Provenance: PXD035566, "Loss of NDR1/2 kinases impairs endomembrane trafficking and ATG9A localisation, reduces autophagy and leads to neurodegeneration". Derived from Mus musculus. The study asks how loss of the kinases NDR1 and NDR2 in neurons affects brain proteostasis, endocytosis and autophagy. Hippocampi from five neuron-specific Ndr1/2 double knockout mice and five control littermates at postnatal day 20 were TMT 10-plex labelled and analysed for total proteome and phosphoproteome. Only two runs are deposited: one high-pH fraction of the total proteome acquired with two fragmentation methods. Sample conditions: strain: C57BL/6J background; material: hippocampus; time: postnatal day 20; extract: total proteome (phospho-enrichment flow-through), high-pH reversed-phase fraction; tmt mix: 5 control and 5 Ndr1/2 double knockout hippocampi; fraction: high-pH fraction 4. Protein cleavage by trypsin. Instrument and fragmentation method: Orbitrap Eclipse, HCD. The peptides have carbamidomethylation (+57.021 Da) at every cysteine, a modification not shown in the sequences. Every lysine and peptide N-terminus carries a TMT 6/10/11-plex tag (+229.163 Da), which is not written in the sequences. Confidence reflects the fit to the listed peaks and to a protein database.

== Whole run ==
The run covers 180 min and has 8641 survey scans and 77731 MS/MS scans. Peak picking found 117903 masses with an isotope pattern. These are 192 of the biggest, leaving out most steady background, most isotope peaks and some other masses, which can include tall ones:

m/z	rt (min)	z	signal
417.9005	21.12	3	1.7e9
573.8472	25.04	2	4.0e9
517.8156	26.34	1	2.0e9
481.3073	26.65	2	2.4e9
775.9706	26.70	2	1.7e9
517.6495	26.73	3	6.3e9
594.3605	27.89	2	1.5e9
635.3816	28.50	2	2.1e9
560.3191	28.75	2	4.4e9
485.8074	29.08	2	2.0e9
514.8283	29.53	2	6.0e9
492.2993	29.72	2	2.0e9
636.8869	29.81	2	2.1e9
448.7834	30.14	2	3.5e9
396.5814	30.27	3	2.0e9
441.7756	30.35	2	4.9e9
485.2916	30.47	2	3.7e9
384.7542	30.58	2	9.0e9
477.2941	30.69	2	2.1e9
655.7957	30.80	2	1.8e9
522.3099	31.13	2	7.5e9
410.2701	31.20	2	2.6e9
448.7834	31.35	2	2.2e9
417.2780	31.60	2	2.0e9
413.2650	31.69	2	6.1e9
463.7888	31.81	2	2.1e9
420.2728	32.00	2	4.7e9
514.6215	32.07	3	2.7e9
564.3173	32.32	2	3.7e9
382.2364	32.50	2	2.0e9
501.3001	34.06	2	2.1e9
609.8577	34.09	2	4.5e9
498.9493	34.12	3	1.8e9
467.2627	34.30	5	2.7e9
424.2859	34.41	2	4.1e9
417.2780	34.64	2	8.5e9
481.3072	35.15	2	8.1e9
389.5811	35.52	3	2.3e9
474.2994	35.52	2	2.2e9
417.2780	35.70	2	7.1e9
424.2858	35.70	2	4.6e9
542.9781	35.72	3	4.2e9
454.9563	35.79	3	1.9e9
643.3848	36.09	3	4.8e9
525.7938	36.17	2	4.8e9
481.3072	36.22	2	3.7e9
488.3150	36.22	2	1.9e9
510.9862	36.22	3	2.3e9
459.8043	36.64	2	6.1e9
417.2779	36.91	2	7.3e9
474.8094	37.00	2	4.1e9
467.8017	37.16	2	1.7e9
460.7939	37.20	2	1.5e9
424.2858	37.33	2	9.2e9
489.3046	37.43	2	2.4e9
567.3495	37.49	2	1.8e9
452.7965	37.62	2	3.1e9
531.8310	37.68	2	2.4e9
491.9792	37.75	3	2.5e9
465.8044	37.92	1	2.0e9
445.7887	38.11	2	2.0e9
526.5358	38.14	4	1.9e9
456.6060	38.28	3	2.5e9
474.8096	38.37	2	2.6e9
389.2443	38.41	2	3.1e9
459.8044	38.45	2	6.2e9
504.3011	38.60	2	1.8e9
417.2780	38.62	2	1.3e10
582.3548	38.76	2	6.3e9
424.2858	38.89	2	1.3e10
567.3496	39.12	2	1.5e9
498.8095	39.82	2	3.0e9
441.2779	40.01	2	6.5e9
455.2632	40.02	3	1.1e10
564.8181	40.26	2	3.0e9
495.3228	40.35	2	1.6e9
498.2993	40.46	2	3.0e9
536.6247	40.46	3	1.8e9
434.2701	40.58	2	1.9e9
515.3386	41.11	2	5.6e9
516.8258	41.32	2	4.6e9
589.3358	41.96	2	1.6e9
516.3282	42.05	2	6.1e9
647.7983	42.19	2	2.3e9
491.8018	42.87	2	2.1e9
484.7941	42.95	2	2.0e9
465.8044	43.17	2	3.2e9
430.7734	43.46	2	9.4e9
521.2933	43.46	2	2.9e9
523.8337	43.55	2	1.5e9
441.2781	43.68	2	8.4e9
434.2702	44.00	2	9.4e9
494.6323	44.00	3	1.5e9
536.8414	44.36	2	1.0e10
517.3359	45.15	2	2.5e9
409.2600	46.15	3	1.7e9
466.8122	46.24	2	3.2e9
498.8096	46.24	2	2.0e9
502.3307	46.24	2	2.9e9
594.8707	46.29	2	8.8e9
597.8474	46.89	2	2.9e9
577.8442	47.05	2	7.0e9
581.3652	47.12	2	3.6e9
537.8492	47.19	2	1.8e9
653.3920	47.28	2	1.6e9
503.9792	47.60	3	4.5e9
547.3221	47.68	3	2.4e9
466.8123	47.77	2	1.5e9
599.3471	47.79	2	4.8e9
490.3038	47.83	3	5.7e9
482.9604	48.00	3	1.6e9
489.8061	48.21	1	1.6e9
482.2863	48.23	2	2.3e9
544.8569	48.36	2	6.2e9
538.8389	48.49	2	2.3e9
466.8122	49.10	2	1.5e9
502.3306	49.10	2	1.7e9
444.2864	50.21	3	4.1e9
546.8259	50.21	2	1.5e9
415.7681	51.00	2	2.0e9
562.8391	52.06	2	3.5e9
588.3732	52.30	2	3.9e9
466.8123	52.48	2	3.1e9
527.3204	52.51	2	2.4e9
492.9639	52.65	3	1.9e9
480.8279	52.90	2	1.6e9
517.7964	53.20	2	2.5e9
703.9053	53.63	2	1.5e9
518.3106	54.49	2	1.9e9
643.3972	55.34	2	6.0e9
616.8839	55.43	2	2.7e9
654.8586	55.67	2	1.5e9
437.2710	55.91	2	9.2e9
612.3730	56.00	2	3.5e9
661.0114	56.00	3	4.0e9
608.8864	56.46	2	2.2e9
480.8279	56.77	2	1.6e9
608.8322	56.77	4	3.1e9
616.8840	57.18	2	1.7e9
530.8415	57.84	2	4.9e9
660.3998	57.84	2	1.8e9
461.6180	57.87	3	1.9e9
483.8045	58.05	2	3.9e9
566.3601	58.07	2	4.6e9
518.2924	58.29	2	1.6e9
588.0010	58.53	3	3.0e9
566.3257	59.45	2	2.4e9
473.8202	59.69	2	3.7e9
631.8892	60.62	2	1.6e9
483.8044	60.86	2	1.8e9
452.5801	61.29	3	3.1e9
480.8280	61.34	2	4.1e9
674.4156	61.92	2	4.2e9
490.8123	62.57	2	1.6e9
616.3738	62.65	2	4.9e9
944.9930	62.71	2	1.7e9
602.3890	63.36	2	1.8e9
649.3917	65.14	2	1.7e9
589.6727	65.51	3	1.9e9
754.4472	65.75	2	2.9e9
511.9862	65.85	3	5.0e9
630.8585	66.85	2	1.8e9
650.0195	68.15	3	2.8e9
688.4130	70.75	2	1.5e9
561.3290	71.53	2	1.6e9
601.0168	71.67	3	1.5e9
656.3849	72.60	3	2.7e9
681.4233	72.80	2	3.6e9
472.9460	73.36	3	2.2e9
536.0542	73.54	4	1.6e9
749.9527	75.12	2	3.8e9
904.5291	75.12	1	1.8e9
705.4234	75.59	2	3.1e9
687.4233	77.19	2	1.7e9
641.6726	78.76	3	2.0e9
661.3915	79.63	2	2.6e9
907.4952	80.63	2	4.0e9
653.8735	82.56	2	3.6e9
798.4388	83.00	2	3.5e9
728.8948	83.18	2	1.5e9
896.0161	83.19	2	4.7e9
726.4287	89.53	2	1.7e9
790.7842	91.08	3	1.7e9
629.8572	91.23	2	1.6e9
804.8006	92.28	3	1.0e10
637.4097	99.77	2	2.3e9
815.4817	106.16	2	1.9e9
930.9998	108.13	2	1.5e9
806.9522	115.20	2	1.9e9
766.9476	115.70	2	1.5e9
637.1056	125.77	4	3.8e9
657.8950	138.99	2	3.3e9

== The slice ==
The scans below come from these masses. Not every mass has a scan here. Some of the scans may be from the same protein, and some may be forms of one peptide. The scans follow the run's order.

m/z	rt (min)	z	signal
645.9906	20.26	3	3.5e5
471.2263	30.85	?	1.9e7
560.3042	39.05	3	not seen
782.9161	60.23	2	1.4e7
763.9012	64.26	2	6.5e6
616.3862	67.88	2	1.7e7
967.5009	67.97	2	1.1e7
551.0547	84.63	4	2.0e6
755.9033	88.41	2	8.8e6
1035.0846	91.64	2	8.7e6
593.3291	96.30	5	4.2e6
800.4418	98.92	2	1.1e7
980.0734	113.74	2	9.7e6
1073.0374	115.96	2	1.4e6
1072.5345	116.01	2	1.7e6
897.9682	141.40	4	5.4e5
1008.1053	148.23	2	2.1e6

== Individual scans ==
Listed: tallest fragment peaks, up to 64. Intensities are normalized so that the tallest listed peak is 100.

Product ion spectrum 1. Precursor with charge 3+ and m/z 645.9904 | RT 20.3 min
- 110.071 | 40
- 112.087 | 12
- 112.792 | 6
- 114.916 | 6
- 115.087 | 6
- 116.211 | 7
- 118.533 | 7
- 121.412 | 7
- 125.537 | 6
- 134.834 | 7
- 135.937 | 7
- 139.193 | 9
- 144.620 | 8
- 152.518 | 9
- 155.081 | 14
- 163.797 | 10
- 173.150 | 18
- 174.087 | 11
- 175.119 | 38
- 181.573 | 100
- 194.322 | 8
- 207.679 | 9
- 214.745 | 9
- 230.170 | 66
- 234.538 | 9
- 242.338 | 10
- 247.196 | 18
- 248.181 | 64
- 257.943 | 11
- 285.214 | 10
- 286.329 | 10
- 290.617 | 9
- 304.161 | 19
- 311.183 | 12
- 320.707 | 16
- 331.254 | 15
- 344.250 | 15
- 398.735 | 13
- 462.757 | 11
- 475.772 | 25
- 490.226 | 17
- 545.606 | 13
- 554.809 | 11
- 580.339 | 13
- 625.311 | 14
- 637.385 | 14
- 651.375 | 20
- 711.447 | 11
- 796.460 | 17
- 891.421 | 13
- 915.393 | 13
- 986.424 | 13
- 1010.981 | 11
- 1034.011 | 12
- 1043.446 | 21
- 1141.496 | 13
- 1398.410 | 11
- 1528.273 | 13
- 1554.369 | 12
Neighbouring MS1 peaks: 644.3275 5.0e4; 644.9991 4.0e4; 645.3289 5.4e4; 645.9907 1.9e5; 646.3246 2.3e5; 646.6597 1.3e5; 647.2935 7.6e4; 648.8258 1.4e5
Fragment matches: 175.119 [y1 +R] | 304.161 [y2 +E] | 490.226 [y4 +GE] | 915.393 [y9] | 986.424 [y10 +A] | 1043.446 [y11 +G] | 796.460 [b7] | 398.735 [b7++] | 475.772 [b9++ +PG] | 554.809 [b11++ +AS] | 580.339 [b4-NH3] | 651.375 [b5-NH3] | 110.071 [immonium H] | 112.087 [immonium R-NH3] | 230.170 [cleaved tag]
Candidates, best first:
1. RGPGAAGPGASGSGHGEER | fairly confident
Source protein: Alpha-2A adrenergic receptor (Adra2a, Q01338)

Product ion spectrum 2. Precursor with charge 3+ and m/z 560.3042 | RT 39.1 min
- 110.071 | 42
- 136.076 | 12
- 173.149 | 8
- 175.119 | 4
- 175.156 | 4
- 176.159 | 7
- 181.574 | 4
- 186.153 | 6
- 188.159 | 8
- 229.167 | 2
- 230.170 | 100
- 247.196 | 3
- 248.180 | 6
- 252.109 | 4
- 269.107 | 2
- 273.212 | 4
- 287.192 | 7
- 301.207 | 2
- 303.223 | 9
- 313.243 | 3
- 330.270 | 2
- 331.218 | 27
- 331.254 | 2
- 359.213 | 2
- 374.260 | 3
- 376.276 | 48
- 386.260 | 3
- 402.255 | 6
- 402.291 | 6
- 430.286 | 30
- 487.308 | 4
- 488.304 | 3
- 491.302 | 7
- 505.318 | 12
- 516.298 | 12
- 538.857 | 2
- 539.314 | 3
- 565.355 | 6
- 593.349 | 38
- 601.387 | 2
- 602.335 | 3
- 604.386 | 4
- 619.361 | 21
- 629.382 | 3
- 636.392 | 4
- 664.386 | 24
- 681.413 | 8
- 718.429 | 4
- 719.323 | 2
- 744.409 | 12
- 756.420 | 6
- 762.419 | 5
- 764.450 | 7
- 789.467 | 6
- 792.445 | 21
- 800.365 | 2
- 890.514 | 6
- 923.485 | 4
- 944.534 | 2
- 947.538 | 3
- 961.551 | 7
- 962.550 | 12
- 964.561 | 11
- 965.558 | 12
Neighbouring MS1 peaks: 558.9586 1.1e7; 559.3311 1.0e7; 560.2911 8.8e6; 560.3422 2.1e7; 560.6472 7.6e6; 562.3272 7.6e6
Fragment matches: 376.276 [y1 +K] | 505.318 [y2 +E] | 619.361 [y3 +N] | 756.420 [y4 +H] | 331.218 [b1 +T] | 430.286 [b2 +V] | 593.349 [b3 +Y] | 664.386 [b4 +A] | 792.445 [b5 +Q] | 923.485 [b6 +M] | 487.308 [y2-H2O] | 602.335 [y3-NH3] | 303.223 [a1] | 402.291 [a2] | 565.355 [a3] | 636.392 [a4] | 764.450 [a5] | 252.109 [internal-HN] | 269.107 [internal-MH] | 110.071 [immonium H] | 136.076 [immonium Y] | 230.170 [cleaved tag]
Candidates, best first:
1. TVYAQMHNEK | confident
Source protein: VPS10 domain-containing receptor SorCS2 (Sorcs2, Q9EPR5)

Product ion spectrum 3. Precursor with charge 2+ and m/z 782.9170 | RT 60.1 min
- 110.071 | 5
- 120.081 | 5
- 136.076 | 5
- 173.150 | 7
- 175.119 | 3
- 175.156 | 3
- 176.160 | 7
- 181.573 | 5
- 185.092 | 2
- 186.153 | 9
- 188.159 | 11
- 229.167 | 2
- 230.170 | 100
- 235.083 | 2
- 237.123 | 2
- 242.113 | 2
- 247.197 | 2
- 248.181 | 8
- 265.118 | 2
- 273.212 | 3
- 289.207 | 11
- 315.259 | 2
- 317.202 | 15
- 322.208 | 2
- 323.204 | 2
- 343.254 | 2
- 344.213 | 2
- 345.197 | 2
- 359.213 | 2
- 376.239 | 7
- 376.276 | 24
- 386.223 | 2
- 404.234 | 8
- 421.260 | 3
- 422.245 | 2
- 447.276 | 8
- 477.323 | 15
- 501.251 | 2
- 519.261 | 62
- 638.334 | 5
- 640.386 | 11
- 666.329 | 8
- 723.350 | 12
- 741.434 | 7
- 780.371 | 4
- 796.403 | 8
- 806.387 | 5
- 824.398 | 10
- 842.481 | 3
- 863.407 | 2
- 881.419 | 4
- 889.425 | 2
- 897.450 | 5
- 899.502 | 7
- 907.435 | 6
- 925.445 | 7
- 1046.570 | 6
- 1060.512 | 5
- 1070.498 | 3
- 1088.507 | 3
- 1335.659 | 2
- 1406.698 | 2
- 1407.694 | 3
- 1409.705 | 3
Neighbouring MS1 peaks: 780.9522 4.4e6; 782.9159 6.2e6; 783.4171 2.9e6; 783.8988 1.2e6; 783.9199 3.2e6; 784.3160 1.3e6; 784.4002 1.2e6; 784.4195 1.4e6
Fragment matches: 376.276 [y1 +K] | 477.323 [y2 +T] | 640.386 [y3 +Y] | 741.434 [y4 +T] | 842.481 [y5 +T] | 899.502 [y6 +G] | 1046.570 [y7 +F] | 317.202 [b1 +S] | 404.234 [b2 +S] | 519.261 [b3 +D] | 666.329 [b4 +F] | 723.350 [b5 +G] | 824.398 [b6 +T] | 925.445 [b7 +T] | 1088.507 [b8 +Y] | 386.223 [b2-H2O] | 501.251 [b3-H2O] | 806.387 [b6-H2O] | 907.435 [b7-H2O] | 1070.498 [b8-H2O] | 289.207 [a1] | 376.239 [a2] | 638.334 [a4] | 796.403 [a6] | 897.450 [a7] | 1060.512 [a8] | 237.123 [internal-TY-CO] | 265.118 [internal-TY] | 120.081 [immonium F] | 136.076 [immonium Y] | 230.170 [cleaved tag]
Candidates, best first:
1. SSDFGTTYTK | confident
Source protein: VPS10 domain-containing receptor SorCS2 (Sorcs2, Q9EPR5)

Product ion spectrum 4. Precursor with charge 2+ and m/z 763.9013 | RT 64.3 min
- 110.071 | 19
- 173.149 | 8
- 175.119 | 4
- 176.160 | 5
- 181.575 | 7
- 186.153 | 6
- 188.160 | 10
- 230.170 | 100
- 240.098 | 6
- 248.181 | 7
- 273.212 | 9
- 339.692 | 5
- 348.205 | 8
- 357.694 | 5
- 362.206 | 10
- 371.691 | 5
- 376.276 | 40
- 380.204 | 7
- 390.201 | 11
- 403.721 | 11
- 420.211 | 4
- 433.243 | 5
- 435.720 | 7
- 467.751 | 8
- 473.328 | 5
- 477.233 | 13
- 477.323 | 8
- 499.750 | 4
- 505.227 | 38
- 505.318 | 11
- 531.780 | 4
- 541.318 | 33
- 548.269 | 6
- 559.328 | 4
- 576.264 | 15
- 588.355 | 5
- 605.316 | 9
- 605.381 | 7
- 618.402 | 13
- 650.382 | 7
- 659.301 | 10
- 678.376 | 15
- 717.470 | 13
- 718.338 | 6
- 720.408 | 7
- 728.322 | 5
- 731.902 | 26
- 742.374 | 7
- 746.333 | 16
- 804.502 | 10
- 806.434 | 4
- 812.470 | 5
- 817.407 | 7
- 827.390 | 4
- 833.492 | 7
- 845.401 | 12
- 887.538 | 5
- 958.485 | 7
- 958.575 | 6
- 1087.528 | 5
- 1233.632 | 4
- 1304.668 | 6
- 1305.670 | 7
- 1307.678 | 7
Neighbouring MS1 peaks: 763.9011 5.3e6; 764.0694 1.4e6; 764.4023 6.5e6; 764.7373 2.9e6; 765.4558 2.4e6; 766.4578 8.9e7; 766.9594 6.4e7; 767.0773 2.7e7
Fragment matches: 376.276 [y1 +K] | 505.318 [y2 +E] | 618.402 [y3 +L] | 717.470 [y4 +V] | 804.502 [y5 +S] | 390.201 [b1 +C] | 505.227 [b2 +D] | 576.264 [b3 +A] | 887.538 [y6-CH4SO] | 958.575 [y7-CH4SO] | 659.301 [b4-CH4SO] | 746.333 [b5-CH4SO] | 845.401 [b6-CH4SO] | 958.485 [b7-CH4SO] | 1087.528 [b8-CH4SO] | 362.206 [a1] | 477.233 [a2] | 548.269 [a3] | 731.902 [p-CH4SO++] | 230.170 [cleaved tag]
Candidates, best first:
1. CDAM[Oxidation]SVLEK | confident
Source protein: Cytoplasmic dynein 1 light intermediate chain 2 (Dync1li2, Q6PDL0)

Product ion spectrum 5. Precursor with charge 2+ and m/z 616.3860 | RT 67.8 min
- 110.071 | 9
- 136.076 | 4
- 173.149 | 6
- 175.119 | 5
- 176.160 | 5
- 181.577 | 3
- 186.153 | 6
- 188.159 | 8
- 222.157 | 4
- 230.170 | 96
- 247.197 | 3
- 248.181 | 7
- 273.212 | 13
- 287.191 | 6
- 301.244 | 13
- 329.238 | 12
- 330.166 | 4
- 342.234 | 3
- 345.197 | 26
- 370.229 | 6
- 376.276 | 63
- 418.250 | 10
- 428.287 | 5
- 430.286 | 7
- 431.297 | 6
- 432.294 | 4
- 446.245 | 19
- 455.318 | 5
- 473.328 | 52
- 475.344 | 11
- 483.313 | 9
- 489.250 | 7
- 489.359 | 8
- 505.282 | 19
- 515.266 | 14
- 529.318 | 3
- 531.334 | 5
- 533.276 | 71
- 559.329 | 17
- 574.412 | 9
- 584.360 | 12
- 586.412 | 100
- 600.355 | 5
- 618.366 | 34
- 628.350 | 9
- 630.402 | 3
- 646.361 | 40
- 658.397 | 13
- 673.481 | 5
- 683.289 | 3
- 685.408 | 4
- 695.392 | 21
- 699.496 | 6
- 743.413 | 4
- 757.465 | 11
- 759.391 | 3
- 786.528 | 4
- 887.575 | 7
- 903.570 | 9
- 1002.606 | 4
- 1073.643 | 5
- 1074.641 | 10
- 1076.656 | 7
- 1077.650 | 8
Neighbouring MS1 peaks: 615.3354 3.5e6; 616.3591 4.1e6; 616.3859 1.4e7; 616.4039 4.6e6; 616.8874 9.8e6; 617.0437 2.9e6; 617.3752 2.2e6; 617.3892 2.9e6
Fragment matches: 376.276 [y1 +K] | 489.359 [y2 +L] | 586.412 [y3 +P] | 699.496 [y4 +I] | 786.528 [y5 +S] | 887.575 [y6 +T] | 345.197 [b1 +D] | 446.245 [b2 +T] | 533.276 [b3 +S] | 646.361 [b4 +I] | 743.413 [b5 +P] | 515.266 [b3-H2O] | 628.350 [b4-H2O] | 418.250 [a2] | 505.282 [a3] | 618.366 [a4] | 230.170 [cleaved tag]
Candidates, best first:
1. DTSIPLK | confident
Source protein: VPS10 domain-containing receptor SorCS2 (Sorcs2, Q9EPR5)

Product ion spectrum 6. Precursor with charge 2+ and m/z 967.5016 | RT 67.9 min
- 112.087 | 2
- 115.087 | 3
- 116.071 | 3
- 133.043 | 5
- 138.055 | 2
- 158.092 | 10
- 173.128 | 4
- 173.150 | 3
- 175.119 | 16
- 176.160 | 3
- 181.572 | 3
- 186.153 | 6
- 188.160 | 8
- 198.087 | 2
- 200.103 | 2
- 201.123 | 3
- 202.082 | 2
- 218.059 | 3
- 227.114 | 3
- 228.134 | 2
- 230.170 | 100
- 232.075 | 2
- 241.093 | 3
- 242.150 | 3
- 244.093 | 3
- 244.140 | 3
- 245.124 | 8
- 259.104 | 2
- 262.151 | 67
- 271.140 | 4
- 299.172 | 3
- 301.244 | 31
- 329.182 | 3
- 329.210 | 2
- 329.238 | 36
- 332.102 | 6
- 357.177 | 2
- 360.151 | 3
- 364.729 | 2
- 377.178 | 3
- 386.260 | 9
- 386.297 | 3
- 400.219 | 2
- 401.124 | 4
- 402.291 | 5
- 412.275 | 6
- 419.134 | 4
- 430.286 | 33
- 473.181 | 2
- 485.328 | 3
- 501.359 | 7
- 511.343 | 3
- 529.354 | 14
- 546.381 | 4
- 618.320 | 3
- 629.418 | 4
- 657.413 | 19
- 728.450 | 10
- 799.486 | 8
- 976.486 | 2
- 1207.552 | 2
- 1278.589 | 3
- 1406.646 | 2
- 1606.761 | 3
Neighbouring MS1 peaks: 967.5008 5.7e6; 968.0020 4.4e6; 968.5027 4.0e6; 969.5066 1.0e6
Fragment matches: 175.119 [y1 +R] | 262.151 [y2 +S] | 377.178 [y3 +D] | 618.320 [y5 +LQ] | 329.238 [b1 +V] | 430.286 [b2 +T] | 529.354 [b3 +V] | 657.413 [b4 +Q] | 728.450 [b5 +A] | 799.486 [b6 +A] | 158.092 [y1-NH3] | 244.140 [y2-H2O] | 245.124 [y2-NH3] | 360.151 [y3-NH3] | 412.275 [b2-H2O] | 511.343 [b3-H2O] | 301.244 [a1] | 402.291 [a2] | 501.359 [a3] | 629.418 [a4] | 173.128 [internal-TV-CO] | 200.103 [internal-QA] | 201.123 [internal-TV] | 202.082 [internal-NS] | 218.059 [internal-CG] | 228.134 [internal-VQ] | 232.075 [internal-AC] | 241.093 [internal-GNS-H2O] | 242.150 [internal-LQ] | 244.093 [internal-QD] | 259.104 [internal-GNS] | 271.140 [internal-QAA] | 299.172 [internal-VQA] | 329.182 [internal-TVQ] | 332.102 [internal-CGN] | 357.177 [internal-LQD] | 400.219 [internal-TVQA] | 419.134 [internal-CGNS] | 112.087 [immonium R-NH3] | 133.043 [immonium C(cam)] | 230.170 [cleaved tag]
Candidates, best first:
1. VTVQAACGNSVLQDSR | confident
Source protein: VPS10 domain-containing receptor SorCS2 (Sorcs2, Q9EPR5)

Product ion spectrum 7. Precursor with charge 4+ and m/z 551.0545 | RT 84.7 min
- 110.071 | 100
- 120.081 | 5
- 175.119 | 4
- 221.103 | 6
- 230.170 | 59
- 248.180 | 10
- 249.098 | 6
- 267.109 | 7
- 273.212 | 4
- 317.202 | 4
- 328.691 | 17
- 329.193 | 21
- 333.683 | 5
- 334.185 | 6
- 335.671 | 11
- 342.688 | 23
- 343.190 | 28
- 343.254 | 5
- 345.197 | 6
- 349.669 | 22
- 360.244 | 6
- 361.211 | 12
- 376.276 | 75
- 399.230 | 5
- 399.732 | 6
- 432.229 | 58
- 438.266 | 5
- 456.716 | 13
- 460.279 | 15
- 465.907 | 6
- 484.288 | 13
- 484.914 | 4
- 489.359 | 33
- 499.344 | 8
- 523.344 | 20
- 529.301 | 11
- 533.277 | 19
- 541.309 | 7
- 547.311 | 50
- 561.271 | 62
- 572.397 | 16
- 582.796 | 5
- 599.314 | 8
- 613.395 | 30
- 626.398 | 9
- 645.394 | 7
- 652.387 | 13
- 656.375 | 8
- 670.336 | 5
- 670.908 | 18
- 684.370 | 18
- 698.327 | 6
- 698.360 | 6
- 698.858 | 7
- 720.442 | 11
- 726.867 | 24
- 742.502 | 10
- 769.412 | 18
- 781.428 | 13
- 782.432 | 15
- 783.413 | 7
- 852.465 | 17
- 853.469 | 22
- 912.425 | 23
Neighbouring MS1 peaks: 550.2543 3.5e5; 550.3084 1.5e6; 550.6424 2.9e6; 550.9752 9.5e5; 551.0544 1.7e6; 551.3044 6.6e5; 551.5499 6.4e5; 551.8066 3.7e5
Fragment matches: 376.276 [y1 +K] | 489.359 [y2 +L] | 645.394 [y9++] | 317.202 [b1 +S] | 432.229 [b2 +D] | 561.271 [b3 +E] | 698.327 [b4 +H] | 349.669 [b4++] | 912.425 [b6 +VD] | 456.716 [b6++] | 698.360 [b10++] | 465.907 [b10+++] | 726.867 [b11++ +G] | 484.914 [b11+++] | 783.413 [b12++ +L] | 572.397 [y3-CH4SO] | 742.502 [y5-CH4SO] | 613.395 [y9-CH4SO++] | 582.796 [b8-NH3++] | 533.277 [a3] | 670.336 [a4] | 249.098 [internal-EH-H2O] | 267.109 [internal-EH] | 484.288 [internal-VDIR] | 110.071 [immonium H] | 230.170 [cleaved tag] | 698.858 [b10++ 13C]
Candidates, best first:
1. SDEHVDIRVDGLM[Oxidation]LK | confident
Source protein: Bridge-like lipid transfer protein family member 3B (Bltp3b, A2RSJ4)
Probable co-eluting peptide: MVSHLAEEFK [z=3] - 460.279 [b2] | 523.344 [y2] | 547.311 [b3] | 652.387 [y3] | 684.370 [b4] | 781.428 [y4] | 852.465 [y5]

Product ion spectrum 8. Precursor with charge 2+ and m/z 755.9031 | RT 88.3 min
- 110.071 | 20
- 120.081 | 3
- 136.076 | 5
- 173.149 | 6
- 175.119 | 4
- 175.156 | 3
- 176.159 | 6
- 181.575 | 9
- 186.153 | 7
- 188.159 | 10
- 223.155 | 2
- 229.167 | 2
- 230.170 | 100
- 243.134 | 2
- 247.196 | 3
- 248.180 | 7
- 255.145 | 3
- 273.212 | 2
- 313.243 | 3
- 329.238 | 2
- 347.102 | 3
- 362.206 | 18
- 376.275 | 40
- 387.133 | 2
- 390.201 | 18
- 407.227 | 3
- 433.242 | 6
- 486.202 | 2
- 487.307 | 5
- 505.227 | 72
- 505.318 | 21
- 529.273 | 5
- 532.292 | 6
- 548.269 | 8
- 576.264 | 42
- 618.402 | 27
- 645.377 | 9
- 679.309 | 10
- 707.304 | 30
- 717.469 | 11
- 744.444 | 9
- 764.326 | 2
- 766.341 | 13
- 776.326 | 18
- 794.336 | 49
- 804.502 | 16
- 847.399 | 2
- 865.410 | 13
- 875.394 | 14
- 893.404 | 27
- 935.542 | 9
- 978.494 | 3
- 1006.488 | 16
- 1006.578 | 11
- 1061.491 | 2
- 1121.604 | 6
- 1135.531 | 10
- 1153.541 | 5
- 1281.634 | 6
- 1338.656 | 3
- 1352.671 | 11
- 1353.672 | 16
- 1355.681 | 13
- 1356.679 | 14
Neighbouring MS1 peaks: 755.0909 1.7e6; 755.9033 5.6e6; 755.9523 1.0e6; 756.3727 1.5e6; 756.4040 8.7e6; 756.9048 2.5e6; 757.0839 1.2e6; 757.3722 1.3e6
Compared with scan 4, the neutral mass is about 16.00 Da lighter. The peaks in common include that scan's b1, b2, b3, y1, y2, y3, y4 and y5.
Fragment matches: 376.275 [y1 +K] | 505.318 [y2 +E] | 618.402 [y3 +L] | 717.469 [y4 +V] | 804.502 [y5 +S] | 935.542 [y6 +M] | 1006.578 [y7 +A] | 1121.604 [y8 +D] | 390.201 [b1 +C] | 505.227 [b2 +D] | 576.264 [b3 +A] | 707.304 [b4 +M] | 794.336 [b5 +S] | 893.404 [b6 +V] | 1006.488 [b7 +L] | 1135.531 [b8 +E] | 487.307 [y2-H2O] | 776.326 [b5-H2O] | 875.394 [b6-H2O] | 362.206 [a1] | 548.269 [a3] | 679.309 [a4] | 766.341 [a5] | 865.410 [a6] | 978.494 [a7] | 243.134 [internal-LE] | 230.170 [cleaved tag]
Candidates, best first:
1. CDAMSVLEK | confident
Source protein: Cytoplasmic dynein 1 light intermediate chain 2 (Dync1li2, Q6PDL0)

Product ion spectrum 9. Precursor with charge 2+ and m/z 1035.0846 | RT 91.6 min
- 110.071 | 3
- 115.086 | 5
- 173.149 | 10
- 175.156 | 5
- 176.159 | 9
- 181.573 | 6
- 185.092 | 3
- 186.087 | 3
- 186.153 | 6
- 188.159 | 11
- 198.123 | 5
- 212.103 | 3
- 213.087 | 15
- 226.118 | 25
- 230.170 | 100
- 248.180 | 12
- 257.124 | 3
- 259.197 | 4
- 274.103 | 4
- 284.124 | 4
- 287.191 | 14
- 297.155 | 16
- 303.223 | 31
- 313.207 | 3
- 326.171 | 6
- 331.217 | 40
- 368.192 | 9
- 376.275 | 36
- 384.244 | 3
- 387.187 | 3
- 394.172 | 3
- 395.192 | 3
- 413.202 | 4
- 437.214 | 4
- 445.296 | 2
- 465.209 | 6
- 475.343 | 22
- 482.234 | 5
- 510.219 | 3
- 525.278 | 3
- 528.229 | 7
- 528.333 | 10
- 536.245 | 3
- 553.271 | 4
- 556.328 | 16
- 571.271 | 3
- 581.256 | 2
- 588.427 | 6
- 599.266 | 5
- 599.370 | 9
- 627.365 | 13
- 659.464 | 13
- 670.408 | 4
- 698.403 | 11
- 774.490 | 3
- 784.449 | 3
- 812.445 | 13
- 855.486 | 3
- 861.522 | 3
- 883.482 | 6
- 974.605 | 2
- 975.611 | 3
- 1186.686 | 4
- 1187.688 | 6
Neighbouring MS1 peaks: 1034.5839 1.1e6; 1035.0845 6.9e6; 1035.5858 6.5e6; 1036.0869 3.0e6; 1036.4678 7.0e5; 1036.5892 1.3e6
Fragment matches: 376.275 [y1 +K] | 475.343 [y2 +V] | 588.427 [y3 +I] | 659.464 [y4 +A] | 774.490 [y5 +D] | 861.522 [y6 +S] | 974.605 [y7 +L] | 1186.686 [y9 +PD] | 331.217 [b1 +T] | 556.328 [b3 +PQ] | 627.365 [b4 +A] | 698.403 [b5 +A] | 812.445 [b6 +N] | 883.482 [b7 +A] | 303.223 [a1] | 528.333 [a3] | 599.370 [a4] | 670.408 [a5] | 784.449 [a6] | 855.486 [a7] | 257.124 [internal-AAN] | 274.103 [internal-SDA] | 284.124 [internal-APD] | 297.155 [internal-PQA] | 326.171 [internal-PDL] | 368.192 [internal-PQAA] | 387.187 [internal-LSDA] | 413.202 [internal-PDLS] | 482.234 [internal-PQAAN] | 528.229 [internal-PDLSD] | 553.271 [internal-PQAANA] | 599.266 [internal-PDLSDA] | 230.170 [cleaved tag] | 975.611 [y7 13C]
Candidates, best first:
1. TPQAANAPDLSDAIVK | confident
Source protein: Bridge-like lipid transfer protein family member 3B (Bltp3b, A2RSJ4)

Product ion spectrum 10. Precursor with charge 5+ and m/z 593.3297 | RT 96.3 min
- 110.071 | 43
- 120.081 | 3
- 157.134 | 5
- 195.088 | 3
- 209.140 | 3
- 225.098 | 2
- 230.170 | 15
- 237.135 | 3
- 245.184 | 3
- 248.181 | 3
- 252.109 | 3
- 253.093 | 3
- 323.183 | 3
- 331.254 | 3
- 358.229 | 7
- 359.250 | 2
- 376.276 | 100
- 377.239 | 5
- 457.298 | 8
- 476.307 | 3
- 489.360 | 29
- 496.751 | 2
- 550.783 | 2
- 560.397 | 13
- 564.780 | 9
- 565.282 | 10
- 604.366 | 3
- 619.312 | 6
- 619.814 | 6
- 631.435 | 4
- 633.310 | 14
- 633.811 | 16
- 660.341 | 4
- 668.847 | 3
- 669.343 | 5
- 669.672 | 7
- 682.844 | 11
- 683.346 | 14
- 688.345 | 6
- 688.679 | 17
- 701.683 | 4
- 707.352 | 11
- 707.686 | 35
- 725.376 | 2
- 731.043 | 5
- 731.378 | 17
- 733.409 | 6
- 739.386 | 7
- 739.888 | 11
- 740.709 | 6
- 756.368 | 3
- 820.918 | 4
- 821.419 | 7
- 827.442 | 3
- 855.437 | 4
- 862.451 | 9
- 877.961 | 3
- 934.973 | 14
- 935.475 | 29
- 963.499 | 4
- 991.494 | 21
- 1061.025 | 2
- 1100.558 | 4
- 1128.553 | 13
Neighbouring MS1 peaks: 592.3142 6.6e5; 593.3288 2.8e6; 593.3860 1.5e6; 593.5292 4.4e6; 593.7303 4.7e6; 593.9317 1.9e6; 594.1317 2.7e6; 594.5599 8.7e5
Fragment matches: 376.276 [y1 +K] | 489.360 [y2 +I] | 245.184 [y2++] | 560.397 [y3 +A] | 631.435 [y4 +A] | 358.229 [b1 +Q] | 457.298 [b2 +V] | 604.366 [b3 +F] | 733.409 [b4 +E] | 862.451 [b5 +E] | 991.494 [b6 +E] | 1128.553 [b7 +H] | 564.780 [b7++] | 633.310 [b8++ +H] | 682.844 [b9++ +V] | 739.386 [b10++ +L] | 820.918 [b11++ +Y] | 934.973 [b13++ +LD] | 669.343 [b14+++ +H] | 688.345 [b15+++ +G] | 707.352 [b16+++ +G] | 359.250 [y1-NH3] | 963.499 [a6] | 1100.558 [a7] | 195.088 [internal-HG] | 209.140 [internal-HV-CO] | 225.098 [internal-DH-CO] | 237.135 [internal-HV] | 252.109 [internal-HGG] | 253.093 [internal-DH] | 110.071 [immonium H] | 120.081 [immonium F] | 230.170 [cleaved tag] | 565.282 [b7++ 13C] | 633.811 [b8++ 13C] | 669.672 [b14+++ 13C] | 683.346 [b9++ 13C] | 739.888 [b10++ 13C] | 821.419 [b11++ 13C] | 935.475 [b13++ 13C]
Candidates, best first:
1. QVFEEEHHVLYLDHGGVIAAIK | confident
Source protein: VPS10 domain-containing receptor SorCS2 (Sorcs2, Q9EPR5)

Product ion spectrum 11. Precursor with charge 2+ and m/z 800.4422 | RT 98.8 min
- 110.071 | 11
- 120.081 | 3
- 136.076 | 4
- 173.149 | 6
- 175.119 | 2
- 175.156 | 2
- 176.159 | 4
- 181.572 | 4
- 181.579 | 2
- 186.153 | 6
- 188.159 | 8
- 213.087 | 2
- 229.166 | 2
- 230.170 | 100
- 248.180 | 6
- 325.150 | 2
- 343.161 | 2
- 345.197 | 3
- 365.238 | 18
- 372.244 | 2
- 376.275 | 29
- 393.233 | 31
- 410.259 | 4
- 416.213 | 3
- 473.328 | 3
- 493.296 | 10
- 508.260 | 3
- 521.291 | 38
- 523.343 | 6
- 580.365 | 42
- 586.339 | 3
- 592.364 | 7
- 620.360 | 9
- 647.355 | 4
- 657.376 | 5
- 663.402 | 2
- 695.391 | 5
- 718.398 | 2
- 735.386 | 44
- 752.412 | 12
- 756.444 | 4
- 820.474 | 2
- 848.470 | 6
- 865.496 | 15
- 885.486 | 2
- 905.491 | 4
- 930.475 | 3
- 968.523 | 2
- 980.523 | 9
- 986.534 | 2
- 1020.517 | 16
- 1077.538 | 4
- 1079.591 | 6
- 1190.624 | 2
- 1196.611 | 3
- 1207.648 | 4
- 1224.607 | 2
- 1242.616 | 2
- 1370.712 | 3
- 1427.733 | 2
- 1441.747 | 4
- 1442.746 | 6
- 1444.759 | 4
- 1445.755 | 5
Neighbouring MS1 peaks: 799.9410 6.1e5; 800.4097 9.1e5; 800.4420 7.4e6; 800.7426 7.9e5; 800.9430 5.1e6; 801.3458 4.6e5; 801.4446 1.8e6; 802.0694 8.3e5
Fragment matches: 376.275 [y1 +K] | 523.343 [y2 +F] | 580.365 [y3 +G] | 695.391 [y4 +D] | 752.412 [y5 +G] | 865.496 [y6 +L] | 980.523 [y7 +D] | 1079.591 [y8 +V] | 1207.648 [y9 +Q] | 393.233 [b1 +Y] | 521.291 [b2 +Q] | 620.360 [b3 +V] | 735.386 [b4 +D] | 848.470 [b5 +L] | 905.491 [b6 +G] | 1020.517 [b7 +D] | 1077.538 [b8 +G] | 1224.607 [b9 +F] | 1190.624 [y9-NH3] | 365.238 [a1] | 493.296 [a2] | 592.364 [a3] | 820.474 [a5] | 1196.611 [a9] | 343.161 [internal-QVD] | 120.081 [immonium F] | 136.076 [immonium Y] | 230.170 [cleaved tag]
Candidates, best first:
1. YQVDLGDGFK | confident
Source protein: VPS10 domain-containing receptor SorCS2 (Sorcs2, Q9EPR5)

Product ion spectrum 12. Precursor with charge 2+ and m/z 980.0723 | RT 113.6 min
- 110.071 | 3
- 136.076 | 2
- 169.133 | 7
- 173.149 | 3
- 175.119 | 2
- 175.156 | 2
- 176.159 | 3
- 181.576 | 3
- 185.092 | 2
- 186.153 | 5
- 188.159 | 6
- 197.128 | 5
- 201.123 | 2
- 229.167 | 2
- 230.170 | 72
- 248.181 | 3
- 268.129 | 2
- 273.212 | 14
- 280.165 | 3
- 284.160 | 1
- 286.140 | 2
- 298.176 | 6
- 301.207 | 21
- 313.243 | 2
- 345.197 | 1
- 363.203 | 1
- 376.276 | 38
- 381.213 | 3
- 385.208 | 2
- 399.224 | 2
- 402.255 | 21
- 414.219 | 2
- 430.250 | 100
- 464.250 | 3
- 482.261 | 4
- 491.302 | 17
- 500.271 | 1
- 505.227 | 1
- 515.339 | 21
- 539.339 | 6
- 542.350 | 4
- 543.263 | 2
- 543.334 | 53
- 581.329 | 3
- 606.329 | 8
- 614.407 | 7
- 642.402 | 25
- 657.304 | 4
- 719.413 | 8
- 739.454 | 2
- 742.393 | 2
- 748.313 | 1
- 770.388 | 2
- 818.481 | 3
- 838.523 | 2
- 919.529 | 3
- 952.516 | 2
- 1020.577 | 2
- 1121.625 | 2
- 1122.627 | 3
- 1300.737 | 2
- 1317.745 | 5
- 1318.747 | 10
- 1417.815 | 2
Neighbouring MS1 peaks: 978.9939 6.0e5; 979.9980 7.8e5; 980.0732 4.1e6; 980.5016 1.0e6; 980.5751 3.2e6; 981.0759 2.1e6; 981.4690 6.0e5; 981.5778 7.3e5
Fragment matches: 376.276 [y1 +K] | 491.302 [y2 +D] | 606.329 [y3 +D] | 719.413 [y4 +L] | 818.481 [y5 +V] | 919.529 [y6 +T] | 1020.577 [y7 +T] | 1121.625 [y8 +T] | 1317.745 [y10 +PV] | 301.207 [b1 +A] | 430.250 [b2 +E] | 543.334 [b3 +I] | 642.402 [b4 +V] | 739.454 [b5 +P] | 838.523 [b6 +V] | 273.212 [a1] | 402.255 [a2] | 515.339 [a3] | 614.407 [a4] | 169.133 [internal-VP-CO] | 197.128 [internal-VP] | 201.123 [internal-VT] | 280.165 [internal-PVT-H2O] | 298.176 [internal-PVT] | 399.224 [internal-PVTT] | 500.271 [internal-PVTTT] | 230.170 [cleaved tag] | 1122.627 [y8 13C]
Candidates, best first:
1. AEIVPVTTTVLDDK | confident
Source protein: 3-ketoacyl-CoA thiolase A, peroxisomal (Acaa1a, Q921H8)

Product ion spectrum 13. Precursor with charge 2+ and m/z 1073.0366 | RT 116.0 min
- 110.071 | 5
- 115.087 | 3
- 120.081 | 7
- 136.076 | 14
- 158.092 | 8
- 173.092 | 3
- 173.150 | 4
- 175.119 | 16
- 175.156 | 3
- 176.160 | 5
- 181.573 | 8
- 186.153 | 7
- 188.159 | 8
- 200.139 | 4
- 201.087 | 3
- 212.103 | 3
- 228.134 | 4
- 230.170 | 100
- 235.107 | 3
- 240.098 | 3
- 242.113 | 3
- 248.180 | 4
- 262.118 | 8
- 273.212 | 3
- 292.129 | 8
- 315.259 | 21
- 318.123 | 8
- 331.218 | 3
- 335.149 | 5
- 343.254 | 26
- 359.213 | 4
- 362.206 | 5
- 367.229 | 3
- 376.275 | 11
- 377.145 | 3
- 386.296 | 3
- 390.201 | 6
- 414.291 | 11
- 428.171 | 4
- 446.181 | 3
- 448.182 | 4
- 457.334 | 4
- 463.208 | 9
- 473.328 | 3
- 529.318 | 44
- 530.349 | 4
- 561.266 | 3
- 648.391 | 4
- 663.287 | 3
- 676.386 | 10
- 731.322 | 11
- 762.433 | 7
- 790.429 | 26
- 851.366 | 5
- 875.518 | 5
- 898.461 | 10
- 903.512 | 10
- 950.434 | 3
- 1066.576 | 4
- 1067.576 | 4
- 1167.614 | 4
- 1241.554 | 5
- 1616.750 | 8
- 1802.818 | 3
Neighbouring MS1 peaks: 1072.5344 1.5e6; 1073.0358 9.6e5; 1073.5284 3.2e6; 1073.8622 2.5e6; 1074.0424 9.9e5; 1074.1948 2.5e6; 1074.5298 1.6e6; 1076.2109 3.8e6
Fragment matches: 175.119 [y1 +R] | 335.149 [y2 +C] | 463.208 [y3 +Q] | 663.287 [y5 +AE] | 851.366 [y7 +ST] | 950.434 [y8 +V] | 1241.554 [y10 +YQ] | 343.254 [b1 +L] | 414.291 [b2 +A] | 529.318 [b3 +D] | 676.386 [b4 +F] | 790.429 [b5 +N] | 903.512 [b6 +I] | 1066.576 [b7 +Y] | 158.092 [y1-NH3] | 318.123 [y2-NH3] | 446.181 [y3-NH3] | 315.259 [a1] | 386.296 [a2] | 648.391 [a4] | 762.433 [a5] | 875.518 [a6] | 173.092 [internal-TA] | 200.139 [internal-NI-CO] | 201.087 [internal-AE] | 228.134 [internal-NI] | 262.118 [internal-FN] | 292.129 [internal-YQ] | 377.145 [internal-DFN] | 448.182 [internal-ADFN] | 120.081 [immonium F] | 136.076 [immonium Y] | 230.170 [cleaved tag] | 1067.576 [b7 13C]
Candidates, best first:
1. LADFNIYQVSTAEQCR as its M+1 isotope | confident
Source protein: Bridge-like lipid transfer protein family member 3B (Bltp3b, A2RSJ4)

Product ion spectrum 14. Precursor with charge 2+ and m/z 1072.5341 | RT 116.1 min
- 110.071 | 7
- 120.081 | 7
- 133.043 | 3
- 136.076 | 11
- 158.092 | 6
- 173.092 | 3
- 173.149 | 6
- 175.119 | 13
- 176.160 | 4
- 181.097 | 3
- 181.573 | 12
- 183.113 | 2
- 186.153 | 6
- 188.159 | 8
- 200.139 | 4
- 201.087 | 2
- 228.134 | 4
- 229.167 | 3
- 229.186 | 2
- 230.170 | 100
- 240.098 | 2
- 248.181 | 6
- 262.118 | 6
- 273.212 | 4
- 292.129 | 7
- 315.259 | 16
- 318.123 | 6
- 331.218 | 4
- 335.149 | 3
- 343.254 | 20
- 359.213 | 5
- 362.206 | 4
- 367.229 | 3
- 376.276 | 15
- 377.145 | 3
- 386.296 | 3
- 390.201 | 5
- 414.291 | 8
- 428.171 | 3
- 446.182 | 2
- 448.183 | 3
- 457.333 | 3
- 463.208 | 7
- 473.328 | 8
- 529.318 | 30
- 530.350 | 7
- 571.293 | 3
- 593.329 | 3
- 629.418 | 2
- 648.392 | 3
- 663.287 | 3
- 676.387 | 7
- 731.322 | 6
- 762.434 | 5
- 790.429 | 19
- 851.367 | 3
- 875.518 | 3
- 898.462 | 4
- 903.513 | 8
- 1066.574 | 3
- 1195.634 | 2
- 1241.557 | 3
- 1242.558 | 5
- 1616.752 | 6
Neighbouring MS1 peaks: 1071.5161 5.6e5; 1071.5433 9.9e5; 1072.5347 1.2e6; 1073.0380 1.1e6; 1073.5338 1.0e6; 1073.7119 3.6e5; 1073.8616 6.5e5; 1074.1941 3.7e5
Fragment matches: 175.119 [y1 +R] | 335.149 [y2 +C] | 463.208 [y3 +Q] | 663.287 [y5 +AE] | 851.367 [y7 +ST] | 1241.557 [y10 +YQV] | 343.254 [b1 +L] | 414.291 [b2 +A] | 529.318 [b3 +D] | 676.387 [b4 +F] | 790.429 [b5 +N] | 903.513 [b6 +I] | 1066.574 [b7 +Y] | 158.092 [y1-NH3] | 318.123 [y2-NH3] | 446.182 [y3-NH3] | 315.259 [a1] | 386.296 [a2] | 648.392 [a4] | 762.434 [a5] | 875.518 [a6] | 377.145 [internal-DFN] | 448.183 [internal-ADFN] | 120.081 [immonium F] | 133.043 [immonium C(cam)] | 136.076 [immonium Y] | 230.170 [cleaved tag] | 1242.558 [y10 13C]
Candidates, best first:
1. LADFNIYQVSTAEQCR | confident
Source protein: Bridge-like lipid transfer protein family member 3B (Bltp3b, A2RSJ4)

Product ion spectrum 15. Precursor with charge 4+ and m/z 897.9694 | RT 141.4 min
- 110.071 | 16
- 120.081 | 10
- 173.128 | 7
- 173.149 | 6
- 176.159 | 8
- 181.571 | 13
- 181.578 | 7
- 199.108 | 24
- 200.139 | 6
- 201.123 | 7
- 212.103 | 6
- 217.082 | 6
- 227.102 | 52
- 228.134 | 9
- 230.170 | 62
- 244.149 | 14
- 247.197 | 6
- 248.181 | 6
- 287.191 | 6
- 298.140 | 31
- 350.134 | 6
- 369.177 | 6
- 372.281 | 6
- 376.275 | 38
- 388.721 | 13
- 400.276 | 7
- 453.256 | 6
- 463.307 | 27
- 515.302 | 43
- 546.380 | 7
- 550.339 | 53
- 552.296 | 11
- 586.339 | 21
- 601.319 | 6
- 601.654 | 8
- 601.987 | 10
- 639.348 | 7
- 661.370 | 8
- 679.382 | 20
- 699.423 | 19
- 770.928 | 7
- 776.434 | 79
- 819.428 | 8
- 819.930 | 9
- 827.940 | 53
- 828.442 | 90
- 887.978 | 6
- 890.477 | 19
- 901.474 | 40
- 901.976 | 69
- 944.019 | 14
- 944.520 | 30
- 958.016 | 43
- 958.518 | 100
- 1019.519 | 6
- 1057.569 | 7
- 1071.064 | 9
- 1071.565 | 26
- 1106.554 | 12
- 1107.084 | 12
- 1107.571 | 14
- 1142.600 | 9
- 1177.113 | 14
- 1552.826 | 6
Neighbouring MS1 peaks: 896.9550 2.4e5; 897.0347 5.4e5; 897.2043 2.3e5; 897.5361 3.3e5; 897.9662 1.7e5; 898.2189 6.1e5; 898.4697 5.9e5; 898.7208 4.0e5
Fragment matches: 376.275 [y1 +K] | 463.307 [y2 +S] | 550.339 [y3 +S] | 679.382 [y4 +E] | 776.434 [y5 +P] | 388.721 [y5++] | 890.477 [y6 +N] | 1019.519 [y7 +E] | 1106.554 [y8 +S] | 287.191 [b1 +G] | 400.276 [b2 +I] | 515.302 [b3 +D] | 586.339 [b4 +A] | 699.423 [b5 +I] | 827.940 [b13++] | 552.296 [b13+++] | 901.474 [b14++ +F] | 601.319 [b14+++] | 958.016 [b15++ +L] | 1071.064 [b17++ +PE] | 828.442 [b21+++] | 661.370 [y4-H2O] | 453.256 [b7-H2O++] | 819.428 [b13-NH3++] | 1177.113 [b20-NH3++] | 372.281 [a2] | 173.128 [internal-SI-CO] | 199.108 [internal-PE-CO] | 201.123 [internal-SI] | 212.103 [internal-NP] | 217.082 [internal-SE] | 227.102 [internal-PE] | 298.140 [internal-PEA] | 369.177 [internal-PEAA] | 110.071 [immonium H] | 120.081 [immonium F] | 230.170 [cleaved tag] | 601.654 [b14+++ 13C] | 601.987 [b14+++ 13C2] | 819.930 [b13-NH3++ 13C] | 901.976 [b14++ 13C]
Candidates, best first:
1. GIDAIHSIFRAEDFLPEAASLSENPESSK | confident
Source protein: Bridge-like lipid transfer protein family member 3B (Bltp3b, A2RSJ4)

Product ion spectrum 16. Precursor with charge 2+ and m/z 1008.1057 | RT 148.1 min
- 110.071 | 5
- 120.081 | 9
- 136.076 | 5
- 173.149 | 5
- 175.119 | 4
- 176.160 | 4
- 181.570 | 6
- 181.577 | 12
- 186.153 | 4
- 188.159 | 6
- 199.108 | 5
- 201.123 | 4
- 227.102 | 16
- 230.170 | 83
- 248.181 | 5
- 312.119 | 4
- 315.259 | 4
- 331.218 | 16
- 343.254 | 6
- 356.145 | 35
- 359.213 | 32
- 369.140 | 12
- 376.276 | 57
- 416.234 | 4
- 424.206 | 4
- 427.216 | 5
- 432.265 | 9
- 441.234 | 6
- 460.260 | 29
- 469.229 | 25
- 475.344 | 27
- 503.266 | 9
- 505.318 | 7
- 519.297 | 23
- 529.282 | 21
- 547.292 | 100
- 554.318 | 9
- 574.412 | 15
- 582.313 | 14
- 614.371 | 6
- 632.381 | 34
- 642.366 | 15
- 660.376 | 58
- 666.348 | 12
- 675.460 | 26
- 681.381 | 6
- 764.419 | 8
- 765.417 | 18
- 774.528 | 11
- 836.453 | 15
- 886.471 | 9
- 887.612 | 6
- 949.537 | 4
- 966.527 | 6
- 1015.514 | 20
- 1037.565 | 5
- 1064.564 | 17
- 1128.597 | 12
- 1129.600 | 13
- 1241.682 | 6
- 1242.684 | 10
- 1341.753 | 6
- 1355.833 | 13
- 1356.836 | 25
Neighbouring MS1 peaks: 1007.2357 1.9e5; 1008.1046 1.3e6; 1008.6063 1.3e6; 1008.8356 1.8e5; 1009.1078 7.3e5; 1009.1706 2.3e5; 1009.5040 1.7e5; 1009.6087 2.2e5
Fragment matches: 376.276 [y1 +K] | 475.344 [y2 +V] | 574.412 [y3 +V] | 675.460 [y4 +T] | 774.528 [y5 +V] | 887.612 [y6 +L] | 1355.833 [y10] | 359.213 [b1 +E] | 460.260 [b2 +T] | 547.292 [b3 +S] | 660.376 [b4 +I] | 886.471 [b6 +PE] | 1015.514 [b7 +E] | 1128.597 [b8 +L] | 1241.682 [b9 +L] | 529.282 [b3-H2O] | 642.366 [b4-H2O] | 331.218 [a1] | 432.265 [a2] | 519.297 [a3] | 632.381 [a4] | 199.108 [internal-PE-CO] | 201.123 [internal-SI] | 227.102 [internal-PE] | 356.145 [internal-PEE] | 427.216 [internal-SIPE] | 469.229 [internal-IPEE] | 582.313 [internal-PEELL] | 681.381 [internal-PEELLV] | 230.170 [cleaved tag] | 1129.600 [b8 13C]
Candidates, best first:
1. ETSIPEELLVTVVK | confident
Source protein: VPS10 domain-containing receptor SorCS2 (Sorcs2, Q9EPR5)

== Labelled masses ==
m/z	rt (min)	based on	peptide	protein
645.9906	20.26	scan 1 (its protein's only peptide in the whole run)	RGPGAAGPGASGSGHGEER	Adra2a (rests on one peptide)
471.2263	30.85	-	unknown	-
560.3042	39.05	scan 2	TVYAQMHNEK	Sorcs2
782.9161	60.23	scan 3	SSDFGTTYTK	Sorcs2
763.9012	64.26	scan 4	CDAM[Oxidation]SVLEK	Dync1li2
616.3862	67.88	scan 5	DTSIPLK	Sorcs2
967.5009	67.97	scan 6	VTVQAACGNSVLQDSR	Sorcs2
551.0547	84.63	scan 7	SDEHVDIRVDGLM[Oxidation]LK	Bltp3b
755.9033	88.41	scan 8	CDAMSVLEK	Dync1li2
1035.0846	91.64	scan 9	TPQAANAPDLSDAIVK	Bltp3b
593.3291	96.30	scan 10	QVFEEEHHVLYLDHGGVIAAIK	Sorcs2
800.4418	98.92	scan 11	YQVDLGDGFK	Sorcs2
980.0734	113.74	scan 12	AEIVPVTTTVLDDK	Acaa1a
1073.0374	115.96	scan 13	LADFNIYQVSTAEQCR as its M+1 isotope	Bltp3b
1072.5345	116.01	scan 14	LADFNIYQVSTAEQCR	Bltp3b
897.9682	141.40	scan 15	GIDAIHSIFRAEDFLPEAASLSENPESSK	Bltp3b
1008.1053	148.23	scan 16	ETSIPEELLVTVVK	Sorcs2

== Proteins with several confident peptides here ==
- Scans 2, 3, 5, 6, 10, 11 and 16: 7 peptides of VPS10 domain-containing receptor SorCS2 (Sorcs2, Q9EPR5). These scans cover residues 184-193, 556-584, 816-825, 936-951, 995-1008 and 1110-1119 of its 1159 residues.
- Scans 7, 9, 13, 14 and 15: 4 peptides of Bridge-like lipid transfer protein family member 3B (Bltp3b, A2RSJ4). These scans cover residues 293-308, 462-477, 567-581 and 1038-1066 of its 1457 residues.